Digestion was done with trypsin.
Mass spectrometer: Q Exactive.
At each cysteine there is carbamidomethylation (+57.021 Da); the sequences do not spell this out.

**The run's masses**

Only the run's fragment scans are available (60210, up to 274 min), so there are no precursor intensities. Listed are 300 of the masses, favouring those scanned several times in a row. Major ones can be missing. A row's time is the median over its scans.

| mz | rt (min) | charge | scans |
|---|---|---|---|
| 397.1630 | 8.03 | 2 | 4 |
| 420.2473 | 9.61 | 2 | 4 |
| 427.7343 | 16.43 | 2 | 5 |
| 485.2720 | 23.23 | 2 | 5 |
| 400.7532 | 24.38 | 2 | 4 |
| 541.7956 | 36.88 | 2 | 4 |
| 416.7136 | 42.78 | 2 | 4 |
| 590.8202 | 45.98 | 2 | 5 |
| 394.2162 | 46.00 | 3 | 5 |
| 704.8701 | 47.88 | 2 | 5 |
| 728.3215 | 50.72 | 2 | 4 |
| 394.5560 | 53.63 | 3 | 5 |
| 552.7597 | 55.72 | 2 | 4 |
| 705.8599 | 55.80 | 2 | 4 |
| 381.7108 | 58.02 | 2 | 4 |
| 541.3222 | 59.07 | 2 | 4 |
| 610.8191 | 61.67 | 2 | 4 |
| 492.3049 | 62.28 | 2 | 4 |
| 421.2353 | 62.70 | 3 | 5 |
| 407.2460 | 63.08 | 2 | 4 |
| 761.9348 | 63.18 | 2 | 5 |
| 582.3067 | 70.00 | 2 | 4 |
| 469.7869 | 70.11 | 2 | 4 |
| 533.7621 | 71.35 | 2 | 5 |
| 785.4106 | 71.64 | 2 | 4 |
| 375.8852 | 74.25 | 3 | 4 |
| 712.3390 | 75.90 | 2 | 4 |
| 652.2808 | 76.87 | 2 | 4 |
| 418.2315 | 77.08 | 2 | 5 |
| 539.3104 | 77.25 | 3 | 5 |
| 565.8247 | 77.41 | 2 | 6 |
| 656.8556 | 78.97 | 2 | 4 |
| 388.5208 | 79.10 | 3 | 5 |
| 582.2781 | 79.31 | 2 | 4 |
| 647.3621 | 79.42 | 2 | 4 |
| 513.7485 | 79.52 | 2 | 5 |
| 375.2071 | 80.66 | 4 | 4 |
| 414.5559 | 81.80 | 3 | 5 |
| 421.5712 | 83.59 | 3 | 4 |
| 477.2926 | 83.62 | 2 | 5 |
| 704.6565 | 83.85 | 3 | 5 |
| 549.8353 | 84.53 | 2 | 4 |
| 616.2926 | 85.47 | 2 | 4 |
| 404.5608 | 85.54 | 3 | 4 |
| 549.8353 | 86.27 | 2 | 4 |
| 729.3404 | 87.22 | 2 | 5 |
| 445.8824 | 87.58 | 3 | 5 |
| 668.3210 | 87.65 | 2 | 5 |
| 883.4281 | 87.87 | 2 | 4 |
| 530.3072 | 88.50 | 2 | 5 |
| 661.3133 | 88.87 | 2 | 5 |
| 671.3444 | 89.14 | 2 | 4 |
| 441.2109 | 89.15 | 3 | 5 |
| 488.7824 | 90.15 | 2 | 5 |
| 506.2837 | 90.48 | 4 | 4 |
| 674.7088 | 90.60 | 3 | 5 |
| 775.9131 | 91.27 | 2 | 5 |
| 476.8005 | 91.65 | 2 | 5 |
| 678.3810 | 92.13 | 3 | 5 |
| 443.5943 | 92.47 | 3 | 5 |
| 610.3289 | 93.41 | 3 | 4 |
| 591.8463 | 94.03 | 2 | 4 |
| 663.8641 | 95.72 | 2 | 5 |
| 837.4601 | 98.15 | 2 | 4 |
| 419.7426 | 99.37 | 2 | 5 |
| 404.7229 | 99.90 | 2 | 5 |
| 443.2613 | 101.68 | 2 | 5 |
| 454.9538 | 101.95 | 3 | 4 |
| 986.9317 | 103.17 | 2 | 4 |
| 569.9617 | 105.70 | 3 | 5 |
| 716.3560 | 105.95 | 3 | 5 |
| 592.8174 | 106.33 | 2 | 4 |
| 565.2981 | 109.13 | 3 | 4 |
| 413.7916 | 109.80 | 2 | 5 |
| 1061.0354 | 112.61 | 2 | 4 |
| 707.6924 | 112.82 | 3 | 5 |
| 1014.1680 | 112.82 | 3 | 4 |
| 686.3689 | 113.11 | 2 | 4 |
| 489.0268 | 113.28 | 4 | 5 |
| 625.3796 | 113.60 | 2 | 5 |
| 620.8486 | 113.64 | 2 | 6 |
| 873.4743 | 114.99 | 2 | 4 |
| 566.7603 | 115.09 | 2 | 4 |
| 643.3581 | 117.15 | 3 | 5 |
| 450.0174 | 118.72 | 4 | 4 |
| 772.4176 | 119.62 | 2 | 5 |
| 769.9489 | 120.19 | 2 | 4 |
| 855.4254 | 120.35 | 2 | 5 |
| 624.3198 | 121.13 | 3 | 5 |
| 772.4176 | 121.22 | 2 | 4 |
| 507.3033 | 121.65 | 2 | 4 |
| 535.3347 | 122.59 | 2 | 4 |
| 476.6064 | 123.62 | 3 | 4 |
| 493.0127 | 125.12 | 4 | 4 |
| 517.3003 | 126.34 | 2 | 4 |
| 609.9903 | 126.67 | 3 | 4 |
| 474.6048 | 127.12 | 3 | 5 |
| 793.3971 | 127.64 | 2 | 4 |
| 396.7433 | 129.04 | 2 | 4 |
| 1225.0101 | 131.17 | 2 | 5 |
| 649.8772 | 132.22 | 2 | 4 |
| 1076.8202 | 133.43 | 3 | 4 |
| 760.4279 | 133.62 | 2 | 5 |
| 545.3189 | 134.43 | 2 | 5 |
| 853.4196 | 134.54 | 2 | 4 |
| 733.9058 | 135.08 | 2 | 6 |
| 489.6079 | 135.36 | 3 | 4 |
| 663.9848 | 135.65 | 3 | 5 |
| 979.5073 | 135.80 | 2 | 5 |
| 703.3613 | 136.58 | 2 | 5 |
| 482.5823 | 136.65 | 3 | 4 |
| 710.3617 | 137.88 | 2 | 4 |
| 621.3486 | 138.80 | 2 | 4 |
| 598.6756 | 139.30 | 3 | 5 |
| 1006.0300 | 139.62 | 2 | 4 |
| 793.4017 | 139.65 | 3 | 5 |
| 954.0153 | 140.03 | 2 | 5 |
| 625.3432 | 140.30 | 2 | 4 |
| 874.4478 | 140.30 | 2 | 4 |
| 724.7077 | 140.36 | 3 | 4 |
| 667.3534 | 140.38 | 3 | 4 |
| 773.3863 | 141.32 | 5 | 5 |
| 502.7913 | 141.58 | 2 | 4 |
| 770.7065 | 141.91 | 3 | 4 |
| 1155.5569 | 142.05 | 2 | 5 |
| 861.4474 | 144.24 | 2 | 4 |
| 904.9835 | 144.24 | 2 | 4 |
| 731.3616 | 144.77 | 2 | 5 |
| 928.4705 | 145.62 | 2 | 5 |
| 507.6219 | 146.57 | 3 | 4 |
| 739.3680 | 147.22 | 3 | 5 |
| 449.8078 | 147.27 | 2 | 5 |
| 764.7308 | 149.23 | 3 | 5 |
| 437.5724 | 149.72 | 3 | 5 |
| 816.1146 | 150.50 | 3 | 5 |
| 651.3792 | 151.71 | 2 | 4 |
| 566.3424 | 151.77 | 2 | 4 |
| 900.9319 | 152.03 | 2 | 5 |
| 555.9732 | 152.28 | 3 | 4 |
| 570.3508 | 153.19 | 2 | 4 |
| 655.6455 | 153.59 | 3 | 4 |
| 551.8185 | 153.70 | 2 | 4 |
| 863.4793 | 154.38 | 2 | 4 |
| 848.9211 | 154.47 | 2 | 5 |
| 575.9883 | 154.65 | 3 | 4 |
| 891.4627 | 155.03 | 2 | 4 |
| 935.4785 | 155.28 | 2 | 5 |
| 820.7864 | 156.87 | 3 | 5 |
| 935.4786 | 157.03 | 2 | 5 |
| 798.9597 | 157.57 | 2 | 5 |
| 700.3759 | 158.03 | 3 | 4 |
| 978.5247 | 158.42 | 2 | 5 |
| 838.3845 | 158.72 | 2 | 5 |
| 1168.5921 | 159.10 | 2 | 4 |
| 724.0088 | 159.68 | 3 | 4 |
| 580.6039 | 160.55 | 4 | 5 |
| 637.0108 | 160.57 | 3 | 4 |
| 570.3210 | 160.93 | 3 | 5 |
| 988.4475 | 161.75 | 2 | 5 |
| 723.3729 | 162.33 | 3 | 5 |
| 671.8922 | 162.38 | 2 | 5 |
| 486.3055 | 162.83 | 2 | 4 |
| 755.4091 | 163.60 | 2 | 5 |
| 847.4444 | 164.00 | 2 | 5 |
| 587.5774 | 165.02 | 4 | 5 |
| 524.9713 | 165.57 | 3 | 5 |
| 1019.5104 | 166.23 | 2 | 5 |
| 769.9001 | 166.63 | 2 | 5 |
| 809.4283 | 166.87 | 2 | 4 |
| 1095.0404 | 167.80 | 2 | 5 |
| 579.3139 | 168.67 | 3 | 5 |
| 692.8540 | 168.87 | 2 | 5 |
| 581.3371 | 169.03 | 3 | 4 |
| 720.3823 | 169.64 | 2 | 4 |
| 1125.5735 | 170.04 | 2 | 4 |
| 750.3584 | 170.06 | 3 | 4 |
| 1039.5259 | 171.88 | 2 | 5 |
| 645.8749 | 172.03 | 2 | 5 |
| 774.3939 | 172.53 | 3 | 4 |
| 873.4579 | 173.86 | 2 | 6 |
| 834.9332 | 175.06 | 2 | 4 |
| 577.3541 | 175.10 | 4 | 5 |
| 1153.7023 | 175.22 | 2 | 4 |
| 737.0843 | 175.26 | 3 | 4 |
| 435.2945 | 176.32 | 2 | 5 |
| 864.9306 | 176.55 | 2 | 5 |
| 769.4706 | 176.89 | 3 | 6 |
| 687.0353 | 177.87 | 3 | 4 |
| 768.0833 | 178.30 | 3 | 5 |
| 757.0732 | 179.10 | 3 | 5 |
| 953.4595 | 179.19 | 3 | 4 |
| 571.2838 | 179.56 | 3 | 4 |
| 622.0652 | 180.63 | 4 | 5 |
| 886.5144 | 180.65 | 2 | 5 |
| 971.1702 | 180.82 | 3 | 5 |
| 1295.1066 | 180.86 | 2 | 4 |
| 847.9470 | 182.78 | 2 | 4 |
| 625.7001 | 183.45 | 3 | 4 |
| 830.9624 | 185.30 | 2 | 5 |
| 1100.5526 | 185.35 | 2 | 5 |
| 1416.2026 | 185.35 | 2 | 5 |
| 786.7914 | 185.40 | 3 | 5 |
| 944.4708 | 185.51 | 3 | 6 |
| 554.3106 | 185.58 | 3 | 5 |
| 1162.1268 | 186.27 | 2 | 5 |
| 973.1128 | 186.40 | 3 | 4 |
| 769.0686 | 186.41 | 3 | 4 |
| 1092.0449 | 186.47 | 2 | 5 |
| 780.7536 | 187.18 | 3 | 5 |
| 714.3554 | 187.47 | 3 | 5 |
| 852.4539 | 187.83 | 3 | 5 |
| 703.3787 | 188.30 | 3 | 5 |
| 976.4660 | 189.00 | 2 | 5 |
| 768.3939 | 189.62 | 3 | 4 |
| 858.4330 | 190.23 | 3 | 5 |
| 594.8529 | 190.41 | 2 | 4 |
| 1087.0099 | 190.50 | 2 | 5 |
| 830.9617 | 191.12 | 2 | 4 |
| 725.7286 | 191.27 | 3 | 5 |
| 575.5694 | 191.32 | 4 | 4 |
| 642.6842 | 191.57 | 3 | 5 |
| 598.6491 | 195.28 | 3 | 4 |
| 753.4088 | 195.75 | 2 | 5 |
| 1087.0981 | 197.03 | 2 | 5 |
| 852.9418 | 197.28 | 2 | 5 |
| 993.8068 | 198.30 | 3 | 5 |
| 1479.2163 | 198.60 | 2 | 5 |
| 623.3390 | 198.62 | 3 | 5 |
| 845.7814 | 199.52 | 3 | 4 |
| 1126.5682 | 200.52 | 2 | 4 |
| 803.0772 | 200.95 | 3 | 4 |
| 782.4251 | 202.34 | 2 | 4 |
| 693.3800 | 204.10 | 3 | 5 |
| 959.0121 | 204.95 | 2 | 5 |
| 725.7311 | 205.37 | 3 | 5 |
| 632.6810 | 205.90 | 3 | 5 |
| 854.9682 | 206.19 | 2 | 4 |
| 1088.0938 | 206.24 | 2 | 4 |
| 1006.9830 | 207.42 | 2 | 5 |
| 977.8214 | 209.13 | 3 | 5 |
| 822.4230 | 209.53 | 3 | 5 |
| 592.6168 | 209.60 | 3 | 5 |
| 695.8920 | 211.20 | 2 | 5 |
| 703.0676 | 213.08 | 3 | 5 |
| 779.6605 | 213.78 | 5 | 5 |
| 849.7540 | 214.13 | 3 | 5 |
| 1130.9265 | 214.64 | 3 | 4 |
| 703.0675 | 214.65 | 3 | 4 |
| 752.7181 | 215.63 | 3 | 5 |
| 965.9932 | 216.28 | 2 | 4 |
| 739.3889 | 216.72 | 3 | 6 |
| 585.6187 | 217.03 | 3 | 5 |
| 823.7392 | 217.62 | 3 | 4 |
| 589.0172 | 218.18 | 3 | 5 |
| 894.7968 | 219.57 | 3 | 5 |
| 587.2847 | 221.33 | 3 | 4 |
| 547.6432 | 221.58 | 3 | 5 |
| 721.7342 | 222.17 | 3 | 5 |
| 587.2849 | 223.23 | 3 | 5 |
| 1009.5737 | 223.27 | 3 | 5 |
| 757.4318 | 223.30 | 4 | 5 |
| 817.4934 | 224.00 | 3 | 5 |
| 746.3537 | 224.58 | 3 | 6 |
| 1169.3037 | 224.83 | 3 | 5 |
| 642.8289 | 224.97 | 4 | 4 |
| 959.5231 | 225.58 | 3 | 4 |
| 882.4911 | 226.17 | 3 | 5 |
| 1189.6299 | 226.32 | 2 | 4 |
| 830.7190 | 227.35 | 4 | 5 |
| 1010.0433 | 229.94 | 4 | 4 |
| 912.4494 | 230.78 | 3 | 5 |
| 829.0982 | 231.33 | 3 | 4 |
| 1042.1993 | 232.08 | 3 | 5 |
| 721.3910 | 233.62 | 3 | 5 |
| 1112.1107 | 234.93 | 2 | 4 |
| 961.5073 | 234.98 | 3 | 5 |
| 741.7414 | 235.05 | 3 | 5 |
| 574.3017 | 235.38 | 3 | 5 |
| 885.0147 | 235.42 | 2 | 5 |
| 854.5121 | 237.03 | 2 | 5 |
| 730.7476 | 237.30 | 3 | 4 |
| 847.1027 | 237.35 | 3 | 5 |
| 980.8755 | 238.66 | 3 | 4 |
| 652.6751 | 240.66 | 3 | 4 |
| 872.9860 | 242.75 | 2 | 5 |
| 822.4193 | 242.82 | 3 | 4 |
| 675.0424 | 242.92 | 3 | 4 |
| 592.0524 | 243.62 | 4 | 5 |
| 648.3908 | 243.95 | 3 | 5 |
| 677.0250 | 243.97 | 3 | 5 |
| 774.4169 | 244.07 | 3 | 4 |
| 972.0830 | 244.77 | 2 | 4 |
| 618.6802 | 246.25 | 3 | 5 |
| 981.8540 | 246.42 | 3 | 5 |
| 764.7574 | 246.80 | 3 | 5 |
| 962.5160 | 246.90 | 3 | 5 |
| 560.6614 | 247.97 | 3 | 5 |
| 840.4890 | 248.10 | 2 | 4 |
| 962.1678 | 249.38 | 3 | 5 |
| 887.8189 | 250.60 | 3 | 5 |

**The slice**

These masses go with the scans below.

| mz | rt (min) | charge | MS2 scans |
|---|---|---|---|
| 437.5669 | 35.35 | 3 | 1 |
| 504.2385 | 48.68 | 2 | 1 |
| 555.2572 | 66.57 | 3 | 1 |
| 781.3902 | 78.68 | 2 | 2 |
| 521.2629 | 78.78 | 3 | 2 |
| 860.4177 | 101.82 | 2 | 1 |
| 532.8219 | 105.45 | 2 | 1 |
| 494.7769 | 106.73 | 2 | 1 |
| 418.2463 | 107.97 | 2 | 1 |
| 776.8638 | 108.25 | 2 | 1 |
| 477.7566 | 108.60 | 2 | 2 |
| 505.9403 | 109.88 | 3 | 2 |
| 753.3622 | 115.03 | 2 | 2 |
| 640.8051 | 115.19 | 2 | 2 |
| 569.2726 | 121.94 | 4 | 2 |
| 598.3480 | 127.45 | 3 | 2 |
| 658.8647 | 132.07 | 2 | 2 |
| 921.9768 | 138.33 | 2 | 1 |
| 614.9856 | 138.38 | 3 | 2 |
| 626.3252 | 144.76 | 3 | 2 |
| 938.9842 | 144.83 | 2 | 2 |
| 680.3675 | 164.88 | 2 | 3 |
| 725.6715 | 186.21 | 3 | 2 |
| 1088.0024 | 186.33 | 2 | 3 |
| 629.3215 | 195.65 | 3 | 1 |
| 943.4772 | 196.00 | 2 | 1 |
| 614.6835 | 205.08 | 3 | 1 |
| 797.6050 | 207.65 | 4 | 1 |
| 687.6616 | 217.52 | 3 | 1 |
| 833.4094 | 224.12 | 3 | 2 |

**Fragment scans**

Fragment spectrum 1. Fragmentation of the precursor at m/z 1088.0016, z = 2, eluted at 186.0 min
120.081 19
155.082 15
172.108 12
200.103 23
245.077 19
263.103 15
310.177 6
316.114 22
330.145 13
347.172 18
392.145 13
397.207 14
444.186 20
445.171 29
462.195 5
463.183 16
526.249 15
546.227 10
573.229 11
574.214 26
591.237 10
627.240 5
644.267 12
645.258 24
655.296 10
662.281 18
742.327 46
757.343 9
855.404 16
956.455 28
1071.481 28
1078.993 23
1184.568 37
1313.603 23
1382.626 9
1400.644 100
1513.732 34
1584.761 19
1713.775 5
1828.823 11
Assignment: QAFDEAISELDTLSEESYK
Posterior probability: 99%
Matched peaks: {"120.081": "Imm-F", "172.108": "a2", "200.103": "b2", "245.077": "internal DE", "263.103": "internal FD", "310.177": "y2", "316.114": "internal DEA", "330.145": "b3-NH3", "347.172": "b3", "392.145": "internal FDE", "397.207": "y3", "444.186": "b4-H2O", "445.171": "b4-NH3", "462.195": "b4", "463.183": "internal AFDE", "526.249": "y4", "573.229": "b5-H2O", "574.214": "b5-NH3", "591.237": "b5", "644.267": "b6-H2O", "645.258": "b6-NH3", "655.296": "y5", "662.281": "b6", "742.327": "y6", "757.343": "b7-H2O", "855.404": "y7", "956.455": "y8", "1071.481": "y9", "1078.993": "precursor-H2O²⁺", "1184.568": "y10", "1313.603": "y11", "1382.626": "y12-H2O", "1400.644": "y12", "1513.732": "y13", "1584.761": "y14", "1713.775": "y15", "1828.823": "y16"}

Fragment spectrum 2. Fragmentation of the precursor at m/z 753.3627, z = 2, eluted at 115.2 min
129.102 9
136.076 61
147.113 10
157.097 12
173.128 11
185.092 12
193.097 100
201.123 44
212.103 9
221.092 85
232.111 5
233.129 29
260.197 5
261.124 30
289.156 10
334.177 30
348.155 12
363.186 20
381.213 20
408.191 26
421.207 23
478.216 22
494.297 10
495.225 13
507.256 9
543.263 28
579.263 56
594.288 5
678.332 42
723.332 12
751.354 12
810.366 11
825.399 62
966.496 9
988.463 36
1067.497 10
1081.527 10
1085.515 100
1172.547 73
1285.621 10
Assignment: GYISPYFVTDSEK
Posterior probability: 99%
Matched peaks: {"129.102": "y1-H2O", "136.076": "Imm-Y", "147.113": "y1", "157.097": "internal SP-CO", "173.128": "internal IS-CO", "185.092": "internal SP", "193.097": "a2", "201.123": "internal IS", "221.092": "b2", "233.129": "internal PY-CO", "261.124": "internal PY", "334.177": "b3", "348.155": "internal SPY", "363.186": "y3", "408.191": "internal PYF", "421.207": "b4", "478.216": "y4", "495.225": "internal SPYF", "543.263": "y9²⁺", "579.263": "y5", "678.332": "y6", "723.332": "internal PYFVTD", "825.399": "y7", "988.463": "y8", "1067.497": "y9-H2O", "1085.515": "y9", "1172.547": "y10", "1285.621": "y11"}

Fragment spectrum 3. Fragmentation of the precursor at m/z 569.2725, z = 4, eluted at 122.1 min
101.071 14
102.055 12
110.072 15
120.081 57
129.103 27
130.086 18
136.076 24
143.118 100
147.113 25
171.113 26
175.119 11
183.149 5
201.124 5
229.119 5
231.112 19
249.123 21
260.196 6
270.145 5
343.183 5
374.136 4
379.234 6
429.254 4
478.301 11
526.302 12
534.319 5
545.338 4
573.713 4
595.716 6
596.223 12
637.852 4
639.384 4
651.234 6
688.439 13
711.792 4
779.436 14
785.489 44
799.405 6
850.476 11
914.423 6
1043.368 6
Assignment: AVEFDSYCHN[+0.9840]HQPPIAFIK
Posterior probability: 50%
Alternative assignments: AVEFDSYCHNHQ[+0.9840]PPIAFIK (prob. 40%)
Matched peaks (top candidate): {"101.071": "Imm-Q", "102.055": "Imm-E", "110.072": "Imm-H", "120.081": "Imm-F", "129.103": "y1-H2O", "130.086": "y1-NH3", "136.076": "Imm-Y", "143.118": "a2", "147.113": "y1", "171.113": "b2", "201.124": "internal VE-CO", "229.119": "internal VE", "260.196": "y2", "379.234": "internal PPIA", "478.301": "y4", "526.302": "internal PPIAF", "639.384": "internal PPIAFI", "688.439": "y6", "785.489": "y7", "914.423": "y15²⁺"}

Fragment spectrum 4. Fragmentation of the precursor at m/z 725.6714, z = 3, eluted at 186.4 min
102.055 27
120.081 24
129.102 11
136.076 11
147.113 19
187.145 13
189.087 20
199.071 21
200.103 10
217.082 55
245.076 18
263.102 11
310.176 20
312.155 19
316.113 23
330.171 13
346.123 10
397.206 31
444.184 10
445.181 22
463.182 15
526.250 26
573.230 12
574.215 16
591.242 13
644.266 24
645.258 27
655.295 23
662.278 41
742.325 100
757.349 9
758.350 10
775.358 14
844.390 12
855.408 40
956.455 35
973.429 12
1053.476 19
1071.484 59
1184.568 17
Same neutral mass as scan 1, in a different charge state and at about the same time. Recurring here: that scan's y3, y4, y5, y6, y7, y8, y9 and y10.
Assignment: QAFDEAISELDTLSEESYK
Posterior probability: 99%
Matched peaks: {"102.055": "Imm-E", "120.081": "Imm-F", "129.102": "y1-H2O", "136.076": "Imm-Y", "147.113": "y1", "189.087": "internal SE-CO", "199.071": "internal SE-H2O", "200.103": "b2", "217.082": "internal SE", "245.076": "internal DE", "263.102": "internal FD", "310.176": "y2", "316.113": "internal DEA", "346.123": "internal SEE", "397.206": "y3", "444.184": "b4-H2O", "463.182": "internal AFDE", "526.250": "y4", "573.230": "b5-H2O", "574.215": "b5-NH3", "591.242": "b5", "644.266": "b6-H2O", "645.258": "b6-NH3", "655.295": "y5", "662.278": "b6", "742.325": "y6", "757.349": "b7-H2O", "775.358": "b7", "844.390": "b8-H2O", "855.408": "y7", "956.455": "y8", "973.429": "b9-H2O", "1053.476": "y9-H2O", "1071.484": "y9", "1184.568": "y10"}

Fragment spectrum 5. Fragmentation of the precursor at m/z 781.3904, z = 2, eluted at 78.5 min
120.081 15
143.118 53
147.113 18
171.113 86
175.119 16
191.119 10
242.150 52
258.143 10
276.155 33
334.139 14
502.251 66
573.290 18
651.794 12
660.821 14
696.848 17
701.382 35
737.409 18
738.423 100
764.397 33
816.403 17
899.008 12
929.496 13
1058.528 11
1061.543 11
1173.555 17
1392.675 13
Assignment: AVAFDEIDKAPEEK
Posterior probability: 99%
Matched peaks: {"120.081": "Imm-F", "143.118": "a2", "147.113": "y1", "171.113": "b2", "242.150": "b3", "258.143": "y2-H2O", "276.155": "y2", "334.139": "internal AFD", "502.251": "y4", "573.290": "y5", "660.821": "y11²⁺", "701.382": "y6", "816.403": "y7", "929.496": "y8", "1058.528": "y9", "1173.555": "y10"}

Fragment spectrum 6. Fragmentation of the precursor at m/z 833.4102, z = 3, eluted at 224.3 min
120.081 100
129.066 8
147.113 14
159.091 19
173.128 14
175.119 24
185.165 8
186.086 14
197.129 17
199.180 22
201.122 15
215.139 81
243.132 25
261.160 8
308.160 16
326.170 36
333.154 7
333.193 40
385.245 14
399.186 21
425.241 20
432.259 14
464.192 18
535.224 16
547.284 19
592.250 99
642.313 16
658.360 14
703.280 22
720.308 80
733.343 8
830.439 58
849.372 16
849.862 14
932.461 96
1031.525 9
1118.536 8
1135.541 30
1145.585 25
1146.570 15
Assignment: LLGTLCSFDQFANVVLQGACER
Posterior probability: 99%
Matched peaks: {"120.081": "Imm-F", "129.066": "internal GA", "175.119": "y1", "186.086": "internal AN", "197.129": "internal TL-H2O", "199.180": "a2", "215.139": "internal TL", "333.154": "internal FAN", "385.245": "b4", "464.192": "y3", "535.224": "y4", "592.250": "y5", "658.360": "b6", "703.280": "y6-NH3", "720.308": "y6", "932.461": "y8", "1031.525": "y9", "1135.541": "b10", "1145.585": "y10"}

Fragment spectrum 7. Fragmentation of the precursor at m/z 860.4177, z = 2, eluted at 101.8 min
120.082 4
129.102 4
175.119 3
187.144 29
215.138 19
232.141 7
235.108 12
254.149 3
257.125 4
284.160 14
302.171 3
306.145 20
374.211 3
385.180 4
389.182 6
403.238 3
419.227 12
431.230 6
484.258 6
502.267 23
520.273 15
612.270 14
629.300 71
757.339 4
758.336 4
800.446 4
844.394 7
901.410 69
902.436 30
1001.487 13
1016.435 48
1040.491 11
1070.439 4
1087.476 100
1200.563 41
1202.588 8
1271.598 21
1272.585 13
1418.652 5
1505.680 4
Assignment: TLSFAIADGSQPGNEGR
Posterior probability: 99%
Matched peaks: {"120.082": "Imm-F", "175.119": "y1", "187.144": "a2", "215.138": "b2", "232.141": "y2", "235.108": "internal SF", "284.160": "b3-H2O", "302.171": "b3", "306.145": "internal SFA", "419.227": "internal LSFA", "431.230": "b4-H2O", "502.267": "b5-H2O", "520.273": "b5", "612.270": "y6-NH3", "629.300": "y6", "844.394": "y8", "901.410": "y9", "1016.435": "y10", "1070.439": "y11-NH3", "1087.476": "y11", "1200.563": "y12", "1271.598": "y13", "1418.652": "y14"}

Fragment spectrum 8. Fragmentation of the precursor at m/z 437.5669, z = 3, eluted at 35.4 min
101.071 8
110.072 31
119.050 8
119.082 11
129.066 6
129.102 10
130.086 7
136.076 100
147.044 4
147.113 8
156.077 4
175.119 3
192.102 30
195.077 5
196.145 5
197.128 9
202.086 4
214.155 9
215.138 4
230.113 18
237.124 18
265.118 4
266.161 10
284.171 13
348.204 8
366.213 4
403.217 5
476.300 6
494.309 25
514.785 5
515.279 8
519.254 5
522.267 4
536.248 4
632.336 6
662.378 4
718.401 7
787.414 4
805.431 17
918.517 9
Assignment: YTQISSHPLHK
Posterior probability: 99%
Matched peaks: {"101.071": "Imm-Q", "110.072": "Imm-H", "129.102": "y1-H2O", "130.086": "y1-NH3", "136.076": "Imm-Y", "147.113": "y1", "230.113": "internal TQ", "237.124": "a2", "265.118": "b2", "266.161": "y2-H2O", "284.171": "y2", "348.204": "internal HPL", "403.217": "y7²⁺", "476.300": "y4-H2O", "494.309": "y4", "514.785": "y9-H2O²⁺", "515.279": "y9-NH3²⁺", "718.401": "y6", "787.414": "y7-H2O", "805.431": "y7", "918.517": "y8"}

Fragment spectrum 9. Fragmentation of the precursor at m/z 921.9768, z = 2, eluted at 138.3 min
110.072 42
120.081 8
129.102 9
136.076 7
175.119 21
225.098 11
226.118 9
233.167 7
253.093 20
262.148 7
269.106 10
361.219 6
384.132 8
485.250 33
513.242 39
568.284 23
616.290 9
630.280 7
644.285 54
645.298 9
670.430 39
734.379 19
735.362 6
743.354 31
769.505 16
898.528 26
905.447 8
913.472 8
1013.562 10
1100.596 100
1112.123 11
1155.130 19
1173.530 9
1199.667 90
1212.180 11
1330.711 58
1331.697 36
Assignment: FLDHMVSDEVPLVVSR
Posterior probability: 99%
Matched peaks: {"110.072": "Imm-H", "120.081": "Imm-F", "175.119": "y1", "225.098": "internal DH-CO", "233.167": "a2", "253.093": "internal DH", "262.148": "y2", "269.106": "internal HM", "361.219": "y3", "384.132": "internal DHM", "485.250": "a4", "513.242": "b4", "616.290": "a5", "644.285": "b5", "670.430": "y6", "734.379": "y13²⁺", "743.354": "b6", "769.505": "y7", "898.528": "y8", "913.472": "precursor-NH3²⁺", "1013.562": "y9", "1100.596": "y10", "1173.530": "b10", "1199.667": "y11", "1330.711": "y12"}

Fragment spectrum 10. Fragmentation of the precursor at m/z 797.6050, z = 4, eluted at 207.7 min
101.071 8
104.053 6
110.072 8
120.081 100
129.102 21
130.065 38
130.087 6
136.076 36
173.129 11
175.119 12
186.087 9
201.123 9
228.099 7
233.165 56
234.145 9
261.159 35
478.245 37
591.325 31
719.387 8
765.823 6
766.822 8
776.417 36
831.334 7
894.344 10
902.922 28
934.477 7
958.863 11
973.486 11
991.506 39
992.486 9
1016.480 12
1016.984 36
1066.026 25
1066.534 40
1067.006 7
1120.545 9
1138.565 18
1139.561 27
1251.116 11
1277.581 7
Assignment: EQTTTTN[+0.9840]AHDDHFYNLCFGSQQYRPR
Posterior probability: 25%
Alternative assignments: EQTTTTNAHDDHFYN[+0.9840]LCFGSQQYRPR (prob. 20%); EQ[+0.9840]TTTTNAHDDHFYNLCFGSQQYRPR (prob. 10%)
Matched peaks (top candidate): {"101.071": "Imm-Q", "110.072": "Imm-H", "120.081": "Imm-F", "136.076": "Imm-Y", "175.119": "y1", "591.325": "y4", "719.387": "y5", "831.334": "b8-NH3", "934.477": "y7", "973.486": "y8-H2O", "991.506": "y8", "1120.545": "y9-H2O", "1138.565": "y9"}

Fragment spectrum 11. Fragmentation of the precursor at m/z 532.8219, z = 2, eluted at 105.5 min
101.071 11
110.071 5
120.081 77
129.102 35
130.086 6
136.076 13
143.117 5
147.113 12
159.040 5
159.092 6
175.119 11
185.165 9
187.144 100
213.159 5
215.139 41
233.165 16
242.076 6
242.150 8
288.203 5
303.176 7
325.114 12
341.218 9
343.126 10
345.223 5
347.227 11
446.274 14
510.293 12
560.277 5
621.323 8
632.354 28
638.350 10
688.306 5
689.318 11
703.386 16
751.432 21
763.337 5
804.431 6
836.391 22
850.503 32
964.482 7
Assignment: TLVLQYSIK
Posterior probability: 99%
Matched peaks: {"101.071": "Imm-Q", "129.102": "y1-H2O", "130.086": "y1-NH3", "136.076": "Imm-Y", "147.113": "y1", "185.165": "internal LV-CO", "187.144": "a2", "213.159": "internal LV", "215.139": "b2", "242.150": "internal LQ", "341.218": "internal VLQ", "347.227": "y3", "510.293": "y4", "621.323": "y5-NH3", "638.350": "y5", "751.432": "y6", "850.503": "y7"}

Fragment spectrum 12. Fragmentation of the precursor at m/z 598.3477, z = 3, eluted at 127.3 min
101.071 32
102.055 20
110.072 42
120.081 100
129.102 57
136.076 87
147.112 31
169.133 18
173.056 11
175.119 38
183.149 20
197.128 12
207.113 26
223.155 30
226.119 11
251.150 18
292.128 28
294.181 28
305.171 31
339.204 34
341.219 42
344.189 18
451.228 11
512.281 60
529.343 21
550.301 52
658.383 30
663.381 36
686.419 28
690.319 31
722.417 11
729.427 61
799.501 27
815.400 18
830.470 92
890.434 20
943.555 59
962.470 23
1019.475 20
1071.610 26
Assignment: NKTPAPIQITAEQILR
Posterior probability: 99%
Matched peaks: {"101.071": "Imm-Q", "102.055": "Imm-E", "175.119": "y1", "226.119": "b2-NH3", "305.171": "b6²⁺", "339.204": "internal PIQ", "344.189": "b3", "512.281": "b5", "529.343": "y4", "658.383": "y5", "722.417": "b7", "729.427": "y6", "830.470": "y7", "943.555": "y8", "1071.610": "y9"}

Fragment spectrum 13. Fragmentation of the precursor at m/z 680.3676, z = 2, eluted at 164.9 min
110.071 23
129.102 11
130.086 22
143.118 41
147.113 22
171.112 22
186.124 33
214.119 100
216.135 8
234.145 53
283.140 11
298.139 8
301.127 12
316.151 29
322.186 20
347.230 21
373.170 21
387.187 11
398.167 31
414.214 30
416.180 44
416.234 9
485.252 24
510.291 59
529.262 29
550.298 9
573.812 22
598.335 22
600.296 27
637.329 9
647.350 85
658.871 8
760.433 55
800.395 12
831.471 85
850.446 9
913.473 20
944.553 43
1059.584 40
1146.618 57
Assignment: [+43.0058]-GLSDLAIHYLSK
Posterior probability: 85%
Matched peaks: {"110.071": "Imm-H", "129.102": "y1-H2O", "130.086": "y1-NH3", "147.113": "y1", "186.124": "a2", "214.119": "b2", "216.135": "y2-H2O", "234.145": "y2", "283.140": "b3-H2O", "298.139": "internal LSD-H2O", "301.127": "internal HY", "316.151": "internal LSD", "322.186": "internal AIH", "347.230": "y3", "387.187": "internal SDLA", "398.167": "b4-H2O", "414.214": "internal IHY", "416.180": "b4", "416.234": "y7²⁺", "485.252": "internal AIHY", "510.291": "y4", "529.262": "b5", "573.812": "y10²⁺", "600.296": "b6", "647.350": "y5", "760.433": "y6", "831.471": "y7", "850.446": "b8", "944.553": "y8", "1059.584": "y9", "1146.618": "y10"}

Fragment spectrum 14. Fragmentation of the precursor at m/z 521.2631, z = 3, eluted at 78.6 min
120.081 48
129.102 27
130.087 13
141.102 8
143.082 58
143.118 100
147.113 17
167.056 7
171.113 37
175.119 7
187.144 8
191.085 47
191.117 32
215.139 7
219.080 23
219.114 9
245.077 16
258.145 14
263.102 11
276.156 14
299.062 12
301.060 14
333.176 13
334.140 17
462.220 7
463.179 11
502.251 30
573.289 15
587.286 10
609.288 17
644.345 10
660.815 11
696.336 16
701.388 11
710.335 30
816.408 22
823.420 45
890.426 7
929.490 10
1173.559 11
Same neutral mass as scan 5, in a different charge state and at about the same time. Shared peaks include that scan's y2, y4, y5, y6, y7, y8, y10 and y11²⁺.
Assignment: AVAFDEIDKAPEEK
Posterior probability: 99%
Matched peaks: {"120.081": "Imm-F", "129.102": "y1-H2O", "130.087": "y1-NH3", "143.118": "a2", "147.113": "y1", "171.113": "b2", "191.117": "internal AF-CO", "219.114": "internal AF", "245.077": "internal DE", "258.145": "y2-H2O", "263.102": "internal FD", "276.156": "y2", "334.140": "internal AFD", "463.179": "internal AFDE", "502.251": "y4", "573.289": "y5", "587.286": "y10²⁺", "660.815": "y11²⁺", "696.336": "y12²⁺", "701.388": "y6", "816.408": "y7", "929.490": "y8", "1173.559": "y10"}

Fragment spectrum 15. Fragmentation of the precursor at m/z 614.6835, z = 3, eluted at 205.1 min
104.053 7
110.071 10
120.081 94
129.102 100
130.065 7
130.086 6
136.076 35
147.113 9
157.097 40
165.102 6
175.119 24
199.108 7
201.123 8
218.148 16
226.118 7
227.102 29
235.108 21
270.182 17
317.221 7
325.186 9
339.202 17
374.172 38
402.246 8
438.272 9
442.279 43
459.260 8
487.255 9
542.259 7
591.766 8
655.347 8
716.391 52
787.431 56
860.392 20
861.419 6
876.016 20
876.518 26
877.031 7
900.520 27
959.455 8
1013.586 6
Assignment: GVLSVPEFILAGDNLVAK
Posterior probability: 99%
Matched peaks: {"120.081": "Imm-F", "129.102": "a2", "130.086": "y1-NH3", "147.113": "y1", "157.097": "b2", "199.108": "internal PE-CO", "201.123": "y2-NH3", "218.148": "y2", "227.102": "internal PE", "270.182": "b3", "317.221": "y3", "339.202": "b4-H2O", "374.172": "internal PEF", "438.272": "b5-H2O", "487.255": "internal PEFI", "716.391": "y7", "787.431": "y8", "900.520": "y9", "1013.586": "y10"}

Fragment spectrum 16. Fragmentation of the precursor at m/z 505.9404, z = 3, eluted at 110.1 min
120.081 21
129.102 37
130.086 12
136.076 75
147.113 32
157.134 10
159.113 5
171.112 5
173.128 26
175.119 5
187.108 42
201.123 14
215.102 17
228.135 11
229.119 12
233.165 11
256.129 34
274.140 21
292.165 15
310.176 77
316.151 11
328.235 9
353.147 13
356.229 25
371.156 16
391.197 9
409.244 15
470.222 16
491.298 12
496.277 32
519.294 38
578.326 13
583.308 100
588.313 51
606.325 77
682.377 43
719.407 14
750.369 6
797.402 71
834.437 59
Assignment: unassigned

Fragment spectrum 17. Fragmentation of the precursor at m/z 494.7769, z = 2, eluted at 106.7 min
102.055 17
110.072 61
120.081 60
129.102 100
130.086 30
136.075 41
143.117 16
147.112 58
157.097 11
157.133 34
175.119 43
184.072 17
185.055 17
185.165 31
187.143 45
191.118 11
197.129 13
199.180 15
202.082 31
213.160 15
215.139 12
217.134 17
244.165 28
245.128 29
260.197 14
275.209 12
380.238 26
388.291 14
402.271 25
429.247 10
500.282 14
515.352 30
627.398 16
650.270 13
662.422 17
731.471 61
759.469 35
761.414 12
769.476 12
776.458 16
Assignment: NDPFIAALK
Posterior probability: 95%
Matched peaks: {"120.081": "Imm-F", "129.102": "y1-H2O", "130.086": "y1-NH3", "147.112": "y1", "202.082": "a2", "260.197": "y2", "380.238": "y7²⁺", "402.271": "y4", "429.247": "y8-NH3²⁺", "500.282": "internal PFIAA", "515.352": "y5", "662.422": "y6", "759.469": "y7"}

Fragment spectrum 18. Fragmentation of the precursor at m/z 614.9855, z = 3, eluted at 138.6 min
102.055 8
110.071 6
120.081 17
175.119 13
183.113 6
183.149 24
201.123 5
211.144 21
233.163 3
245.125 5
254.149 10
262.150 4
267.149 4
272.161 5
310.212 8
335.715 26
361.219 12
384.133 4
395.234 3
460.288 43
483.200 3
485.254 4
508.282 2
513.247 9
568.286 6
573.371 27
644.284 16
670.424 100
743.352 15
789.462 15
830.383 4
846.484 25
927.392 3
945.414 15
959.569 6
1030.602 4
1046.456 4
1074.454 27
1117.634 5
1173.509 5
The same neutral mass as scan 9, at another charge and at about the same time. The peaks in common include scan 9's b4, b5, b6, y1, y2, y3 and y6.
Assignment: FLDHMVSDEVPLVVSR
Posterior probability: 99%
Matched peaks: {"102.055": "Imm-E", "110.071": "Imm-H", "120.081": "Imm-F", "175.119": "y1", "183.149": "internal PL-CO", "211.144": "internal PL", "233.163": "a2", "245.125": "y2-NH3", "262.150": "y2", "310.212": "internal VPL", "335.715": "y6²⁺", "361.219": "y3", "384.133": "internal DHM", "460.288": "y4", "483.200": "internal DHMV", "485.254": "a4", "513.247": "b4", "573.371": "y5", "644.284": "b5", "670.424": "y6", "743.352": "b6", "830.383": "b7", "927.392": "b8-H2O", "945.414": "b8", "1046.456": "a9", "1074.454": "b9"}

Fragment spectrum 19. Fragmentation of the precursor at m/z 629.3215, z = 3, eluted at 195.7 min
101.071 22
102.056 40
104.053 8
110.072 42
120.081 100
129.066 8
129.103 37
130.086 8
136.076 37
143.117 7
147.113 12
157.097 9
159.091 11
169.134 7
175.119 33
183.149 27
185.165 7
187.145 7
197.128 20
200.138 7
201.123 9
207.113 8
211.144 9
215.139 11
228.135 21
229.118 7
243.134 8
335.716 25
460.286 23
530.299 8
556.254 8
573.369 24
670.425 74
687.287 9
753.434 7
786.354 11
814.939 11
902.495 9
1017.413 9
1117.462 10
Against scan 9, this peptide measures about 43.00 Da heavier. Recurring here: that scan's y1 and y6. Moved by the same mass: scan 9's b4 to 556.254, b5 to 687.287, b6 to 786.354.
Assignment: [+43.0058]-FLDHMVSDEVPLVVSR
Posterior probability: 75%
Matched peaks: {"102.056": "Imm-E", "104.053": "Imm-M", "110.072": "Imm-H", "120.081": "Imm-F", "169.134": "internal VP-CO", "175.119": "y1", "183.149": "internal PL-CO", "197.128": "internal VP", "201.123": "internal LD-CO", "211.144": "internal PL", "229.118": "internal LD", "335.716": "y6²⁺", "460.286": "y4", "556.254": "b4", "573.369": "y5", "670.425": "y6", "687.287": "b5", "786.354": "b6", "1117.462": "b9"}

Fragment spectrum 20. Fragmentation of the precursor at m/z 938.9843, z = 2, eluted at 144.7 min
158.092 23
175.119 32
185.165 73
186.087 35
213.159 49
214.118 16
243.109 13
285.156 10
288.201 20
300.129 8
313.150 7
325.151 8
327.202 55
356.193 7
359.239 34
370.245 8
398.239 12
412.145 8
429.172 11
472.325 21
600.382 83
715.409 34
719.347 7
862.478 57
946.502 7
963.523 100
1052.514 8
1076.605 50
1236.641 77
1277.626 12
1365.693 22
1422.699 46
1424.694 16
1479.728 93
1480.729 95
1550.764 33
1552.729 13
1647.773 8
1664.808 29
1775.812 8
Assignment: IVNAGGECLTFDQLALR
Posterior probability: 99%
Matched peaks: {"158.092": "y1-NH3", "175.119": "y1", "185.165": "a2", "186.087": "internal NA", "213.159": "b2", "214.118": "internal VN", "243.109": "internal NAG", "285.156": "internal VNA", "288.201": "y2", "300.129": "internal NAGG", "327.202": "b3", "359.239": "y3", "370.245": "a4", "398.239": "b4", "472.325": "y4", "600.382": "y5", "715.409": "y6", "862.478": "y7", "946.502": "y8-NH3", "963.523": "y8", "1076.605": "y9", "1236.641": "y10", "1365.693": "y11", "1422.699": "y12", "1479.728": "y13", "1480.729": "y13 iso1", "1550.764": "y14", "1647.773": "y15-NH3", "1664.808": "y15"}

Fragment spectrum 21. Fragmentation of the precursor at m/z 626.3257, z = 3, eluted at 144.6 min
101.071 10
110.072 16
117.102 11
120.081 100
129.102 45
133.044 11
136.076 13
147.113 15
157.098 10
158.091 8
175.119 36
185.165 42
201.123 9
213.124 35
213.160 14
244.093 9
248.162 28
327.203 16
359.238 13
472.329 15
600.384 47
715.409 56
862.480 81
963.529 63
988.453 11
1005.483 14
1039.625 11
The same neutral mass as scan 20, at another charge and at about the same time. Shared peaks include scan 20's b3, y1, y3, y4, y5, y6, y7 and y8.
Assignment: IVNAGGECLTFDQLALR
Posterior probability: 99%
Matched peaks: {"101.071": "Imm-Q", "120.081": "Imm-F", "133.044": "Imm-C(cam)", "158.091": "y1-NH3", "175.119": "y1", "185.165": "a2", "213.160": "b2", "244.093": "internal DQ", "327.203": "b3", "359.238": "y3", "472.329": "y4", "600.384": "y5", "715.409": "y6", "862.480": "y7", "963.529": "y8"}

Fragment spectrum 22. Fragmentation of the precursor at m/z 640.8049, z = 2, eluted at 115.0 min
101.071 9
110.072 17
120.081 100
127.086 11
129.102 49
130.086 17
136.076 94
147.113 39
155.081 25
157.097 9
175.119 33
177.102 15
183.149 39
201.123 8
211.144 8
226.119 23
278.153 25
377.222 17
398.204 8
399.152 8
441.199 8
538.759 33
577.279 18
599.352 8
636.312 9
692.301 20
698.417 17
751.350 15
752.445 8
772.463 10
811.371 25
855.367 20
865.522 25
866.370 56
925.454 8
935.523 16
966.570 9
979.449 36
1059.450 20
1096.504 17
Assignment: FGPLDDCVVMK
Posterior probability: 99%
Matched peaks: {"120.081": "Imm-F", "129.102": "y1-H2O", "130.086": "y1-NH3", "147.113": "y1", "177.102": "a2", "278.153": "y2", "377.222": "y3", "441.199": "internal PLDD", "538.759": "y9²⁺", "636.312": "y5", "751.350": "y6", "866.370": "y7", "979.449": "y8"}

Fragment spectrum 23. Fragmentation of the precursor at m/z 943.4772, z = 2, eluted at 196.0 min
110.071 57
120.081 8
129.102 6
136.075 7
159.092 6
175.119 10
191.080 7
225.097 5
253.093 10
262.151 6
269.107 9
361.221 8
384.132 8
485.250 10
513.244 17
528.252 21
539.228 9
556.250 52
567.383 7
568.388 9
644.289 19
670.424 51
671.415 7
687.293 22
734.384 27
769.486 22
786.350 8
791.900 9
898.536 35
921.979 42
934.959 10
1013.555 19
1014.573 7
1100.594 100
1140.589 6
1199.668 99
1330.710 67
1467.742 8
Against scan 9, the neutral mass is about 43.00 Da heavier. Shared peaks include that scan's y3, y6, y8, y9, y10, y11, y12 and y13²⁺. Shifted by that mass: that scan's b4 to 556.250, b5 to 687.293, b6 to 786.350.
Assignment: [+43.0058]-FLDHMVSDEVPLVVSR
Posterior probability: 90%
Matched peaks: {"110.071": "Imm-H", "120.081": "Imm-F", "175.119": "y1", "191.080": "b1", "225.097": "internal DH-CO", "253.093": "internal DH", "262.151": "y2", "269.107": "internal HM", "361.221": "y3", "384.132": "internal DHM", "528.252": "a4", "556.250": "b4", "670.424": "y6", "687.293": "b5", "734.384": "y13²⁺", "769.486": "y7", "786.350": "b6", "791.900": "y14²⁺", "898.536": "y8", "934.959": "precursor-NH3²⁺", "1013.555": "y9", "1100.594": "y10", "1199.668": "y11", "1330.710": "y12", "1467.742": "y13"}

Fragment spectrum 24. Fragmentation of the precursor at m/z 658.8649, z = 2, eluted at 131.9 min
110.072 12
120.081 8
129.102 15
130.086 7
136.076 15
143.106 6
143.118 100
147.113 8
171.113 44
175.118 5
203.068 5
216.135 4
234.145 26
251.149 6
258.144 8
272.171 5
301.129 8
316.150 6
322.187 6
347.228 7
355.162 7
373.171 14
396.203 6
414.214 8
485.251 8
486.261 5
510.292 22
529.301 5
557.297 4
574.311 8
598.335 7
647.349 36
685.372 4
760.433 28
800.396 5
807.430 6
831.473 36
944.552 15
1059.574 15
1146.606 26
Against scan 13, this peptide measures about 43.01 Da lighter. The peaks in common include scan 13's y3, y4, y5, y6, y7, y8, y9 and y10. Shifted by that mass: scan 13's b2 to 171.113, b4 to 373.171, b5 to 486.261, b6 to 557.297, b8 to 807.430.
Assignment: GLSDLAIHYLSK
Posterior probability: 99%
Matched peaks: {"110.072": "Imm-H", "129.102": "y1-H2O", "130.086": "y1-NH3", "136.076": "Imm-Y", "143.118": "a2", "147.113": "y1", "171.113": "b2", "203.068": "internal SD", "216.135": "y2-H2O", "234.145": "y2", "251.149": "internal IH", "258.144": "b3", "301.129": "internal HY", "316.150": "internal LSD", "322.187": "internal AIH", "347.228": "y3", "355.162": "b4-H2O", "373.171": "b4", "414.214": "internal IHY", "485.251": "internal AIHY", "486.261": "b5", "510.292": "y4", "529.301": "a6", "557.297": "b6", "647.349": "y5", "760.433": "y6", "807.430": "b8", "831.473": "y7", "944.552": "y8", "1059.574": "y9", "1146.606": "y10"}

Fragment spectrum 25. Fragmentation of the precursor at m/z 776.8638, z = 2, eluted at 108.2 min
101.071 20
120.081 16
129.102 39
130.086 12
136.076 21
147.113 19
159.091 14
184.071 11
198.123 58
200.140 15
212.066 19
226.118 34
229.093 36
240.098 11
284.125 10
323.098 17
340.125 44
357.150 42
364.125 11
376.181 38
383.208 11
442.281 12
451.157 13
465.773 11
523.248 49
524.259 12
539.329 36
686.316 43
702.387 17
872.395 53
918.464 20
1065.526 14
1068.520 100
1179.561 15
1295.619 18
Assignment: NNQQPVWYFNDK
Posterior probability: 99%
Matched peaks: {"101.071": "Imm-Q", "120.081": "Imm-F", "129.102": "y1-H2O", "130.086": "y1-NH3", "136.076": "Imm-Y", "147.113": "y1", "159.091": "Imm-W", "198.123": "internal QP-CO", "212.066": "b2-NH3", "226.118": "internal QP", "229.093": "b2", "340.125": "b3-NH3", "357.150": "b3", "376.181": "y3", "383.208": "internal PVW", "523.248": "y4", "686.316": "y5", "872.395": "y6", "1068.520": "y8", "1179.561": "y9-NH3"}

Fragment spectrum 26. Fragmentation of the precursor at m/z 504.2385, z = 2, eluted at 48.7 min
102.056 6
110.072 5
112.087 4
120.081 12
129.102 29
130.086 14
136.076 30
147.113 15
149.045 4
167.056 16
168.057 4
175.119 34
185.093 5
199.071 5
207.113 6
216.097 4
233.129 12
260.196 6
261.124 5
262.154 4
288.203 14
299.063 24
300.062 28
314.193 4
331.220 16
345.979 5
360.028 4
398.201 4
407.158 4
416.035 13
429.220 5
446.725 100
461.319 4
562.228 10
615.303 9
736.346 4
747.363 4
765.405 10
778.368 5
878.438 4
Assignment: no peptide assigned

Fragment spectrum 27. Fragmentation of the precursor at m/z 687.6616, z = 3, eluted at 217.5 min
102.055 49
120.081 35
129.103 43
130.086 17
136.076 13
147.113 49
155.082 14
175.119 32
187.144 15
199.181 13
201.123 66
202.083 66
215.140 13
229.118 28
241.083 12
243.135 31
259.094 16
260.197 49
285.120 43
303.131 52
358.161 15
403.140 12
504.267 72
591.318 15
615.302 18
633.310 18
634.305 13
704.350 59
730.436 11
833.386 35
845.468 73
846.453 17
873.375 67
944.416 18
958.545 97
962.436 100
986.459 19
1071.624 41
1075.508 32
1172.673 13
Assignment: IGCGQVEELIEEAQ[+0.9840]DELK
Posterior probability: 99%
Matched peaks: {"102.055": "Imm-E", "129.103": "y1-H2O", "130.086": "y1-NH3", "147.113": "y1", "260.197": "y2", "358.161": "internal VEE", "403.140": "internal GCGQ", "504.267": "y4", "615.302": "b6", "633.310": "y5", "704.350": "y6", "833.386": "y7", "873.375": "b8", "944.416": "y8-H2O", "962.436": "y8", "986.459": "b9", "1075.508": "y9"}

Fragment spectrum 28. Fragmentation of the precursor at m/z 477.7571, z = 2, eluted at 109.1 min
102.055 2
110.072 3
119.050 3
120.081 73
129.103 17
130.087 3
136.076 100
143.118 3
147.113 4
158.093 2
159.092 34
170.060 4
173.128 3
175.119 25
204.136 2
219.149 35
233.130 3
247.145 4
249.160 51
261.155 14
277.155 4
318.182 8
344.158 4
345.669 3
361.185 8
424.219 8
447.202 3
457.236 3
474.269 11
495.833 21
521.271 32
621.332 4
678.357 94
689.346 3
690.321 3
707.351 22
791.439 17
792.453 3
Assignment: YLGFLADR
Posterior probability: 95%
Matched peaks: {"120.081": "Imm-F", "136.076": "Imm-Y", "158.093": "y1-NH3", "175.119": "y1", "249.160": "a2", "277.155": "b2", "318.182": "internal LGF", "344.158": "y3-NH3", "361.185": "y3", "457.236": "y4-NH3", "474.269": "y4", "621.332": "y5", "678.357": "y6", "791.439": "y7"}

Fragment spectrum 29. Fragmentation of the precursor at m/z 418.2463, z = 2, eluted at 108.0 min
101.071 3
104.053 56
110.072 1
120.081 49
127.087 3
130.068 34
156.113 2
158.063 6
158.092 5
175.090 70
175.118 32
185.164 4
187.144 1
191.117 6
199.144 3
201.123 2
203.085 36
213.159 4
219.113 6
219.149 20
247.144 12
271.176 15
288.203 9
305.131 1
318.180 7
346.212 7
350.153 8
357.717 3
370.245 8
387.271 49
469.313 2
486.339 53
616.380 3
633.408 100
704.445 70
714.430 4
Assignment: MAFVVLR
Posterior probability: 99%
Matched peaks: {"104.053": "Imm-M", "120.081": "Imm-F", "158.092": "y1-NH3", "175.090": "a2", "175.118": "y1", "185.164": "internal VL-CO", "191.117": "internal AF-CO", "199.144": "internal VV", "203.085": "b2", "213.159": "internal VL", "219.113": "internal AF", "219.149": "internal FV-CO", "247.144": "internal FV", "271.176": "y2-NH3", "288.203": "y2", "318.180": "internal AFV", "346.212": "internal FVV", "350.153": "b3", "370.245": "y3-NH3", "387.271": "y3", "469.313": "y4-NH3", "486.339": "y4", "616.380": "y5-NH3", "633.408": "y5", "704.445": "y6"}

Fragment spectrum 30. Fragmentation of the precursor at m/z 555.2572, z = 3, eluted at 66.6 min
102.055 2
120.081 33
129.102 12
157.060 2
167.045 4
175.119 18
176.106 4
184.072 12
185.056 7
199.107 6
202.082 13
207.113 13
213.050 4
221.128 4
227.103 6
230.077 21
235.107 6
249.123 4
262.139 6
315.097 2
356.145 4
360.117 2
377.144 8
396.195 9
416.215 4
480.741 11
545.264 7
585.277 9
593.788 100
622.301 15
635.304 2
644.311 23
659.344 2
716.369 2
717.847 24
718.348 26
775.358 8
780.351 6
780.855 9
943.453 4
Assignment: NDFTPEEEEEIRR
Posterior probability: 99%
Matched peaks: {"102.055": "Imm-E", "120.081": "Imm-F", "175.119": "y1", "199.107": "internal TP", "202.082": "a2", "213.050": "b2-NH3", "221.128": "internal FT-CO", "227.103": "internal PE", "230.077": "b2", "249.123": "internal FT", "356.145": "internal PEE", "360.117": "b3-NH3", "377.144": "b3", "416.215": "y6²⁺", "480.741": "y7²⁺", "545.264": "y8²⁺", "585.277": "y9-NH3²⁺", "593.788": "y9²⁺", "635.304": "y10-H2O²⁺", "644.311": "y10²⁺", "717.847": "y11²⁺", "718.348": "y11²⁺ iso1", "775.358": "y12²⁺", "943.453": "y7-NH3"}

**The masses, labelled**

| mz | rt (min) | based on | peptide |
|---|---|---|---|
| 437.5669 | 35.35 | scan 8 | YTQISSHPLHK |
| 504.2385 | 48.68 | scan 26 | not assigned |
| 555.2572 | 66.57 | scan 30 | NDFTPEEEEEIRR |
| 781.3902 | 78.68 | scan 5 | AVAFDEIDKAPEEK |
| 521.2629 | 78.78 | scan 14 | AVAFDEIDKAPEEK |
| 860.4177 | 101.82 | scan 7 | TLSFAIADGSQPGNEGR |
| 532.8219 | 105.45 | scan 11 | TLVLQYSIK |
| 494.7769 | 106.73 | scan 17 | NDPFIAALK |
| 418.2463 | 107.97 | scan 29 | MAFVVLR |
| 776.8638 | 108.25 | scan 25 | NNQQPVWYFNDK |
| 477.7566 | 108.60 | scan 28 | YLGFLADR |
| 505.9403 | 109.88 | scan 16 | not assigned |
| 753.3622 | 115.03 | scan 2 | GYISPYFVTDSEK |
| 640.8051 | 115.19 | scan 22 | FGPLDDCVVMK |
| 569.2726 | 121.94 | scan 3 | AVEFDSYCHN[+0.9840]HQPPIAFIK (uncertain) |
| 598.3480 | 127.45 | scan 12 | NKTPAPIQITAEQILR |
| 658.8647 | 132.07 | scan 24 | GLSDLAIHYLSK |
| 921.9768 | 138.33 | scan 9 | FLDHMVSDEVPLVVSR |
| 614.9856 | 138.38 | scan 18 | FLDHMVSDEVPLVVSR |
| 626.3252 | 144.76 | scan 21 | IVNAGGECLTFDQLALR |
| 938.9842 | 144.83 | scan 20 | IVNAGGECLTFDQLALR |
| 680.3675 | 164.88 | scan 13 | [+43.0058]-GLSDLAIHYLSK |
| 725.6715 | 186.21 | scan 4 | QAFDEAISELDTLSEESYK |
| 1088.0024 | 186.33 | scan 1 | QAFDEAISELDTLSEESYK |
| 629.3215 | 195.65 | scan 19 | [+43.0058]-FLDHMVSDEVPLVVSR (uncertain) |
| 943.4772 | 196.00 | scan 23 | [+43.0058]-FLDHMVSDEVPLVVSR |
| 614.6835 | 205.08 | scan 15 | GVLSVPEFILAGDNLVAK |
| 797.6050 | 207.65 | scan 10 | EQTTTTN[+0.9840]AHDDHFYNLCFGSQQYRPR (only a guess) |
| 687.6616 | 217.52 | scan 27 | IGCGQVEELIEEAQ[+0.9840]DELK |
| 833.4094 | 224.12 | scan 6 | LLGTLCSFDQFANVVLQGACER |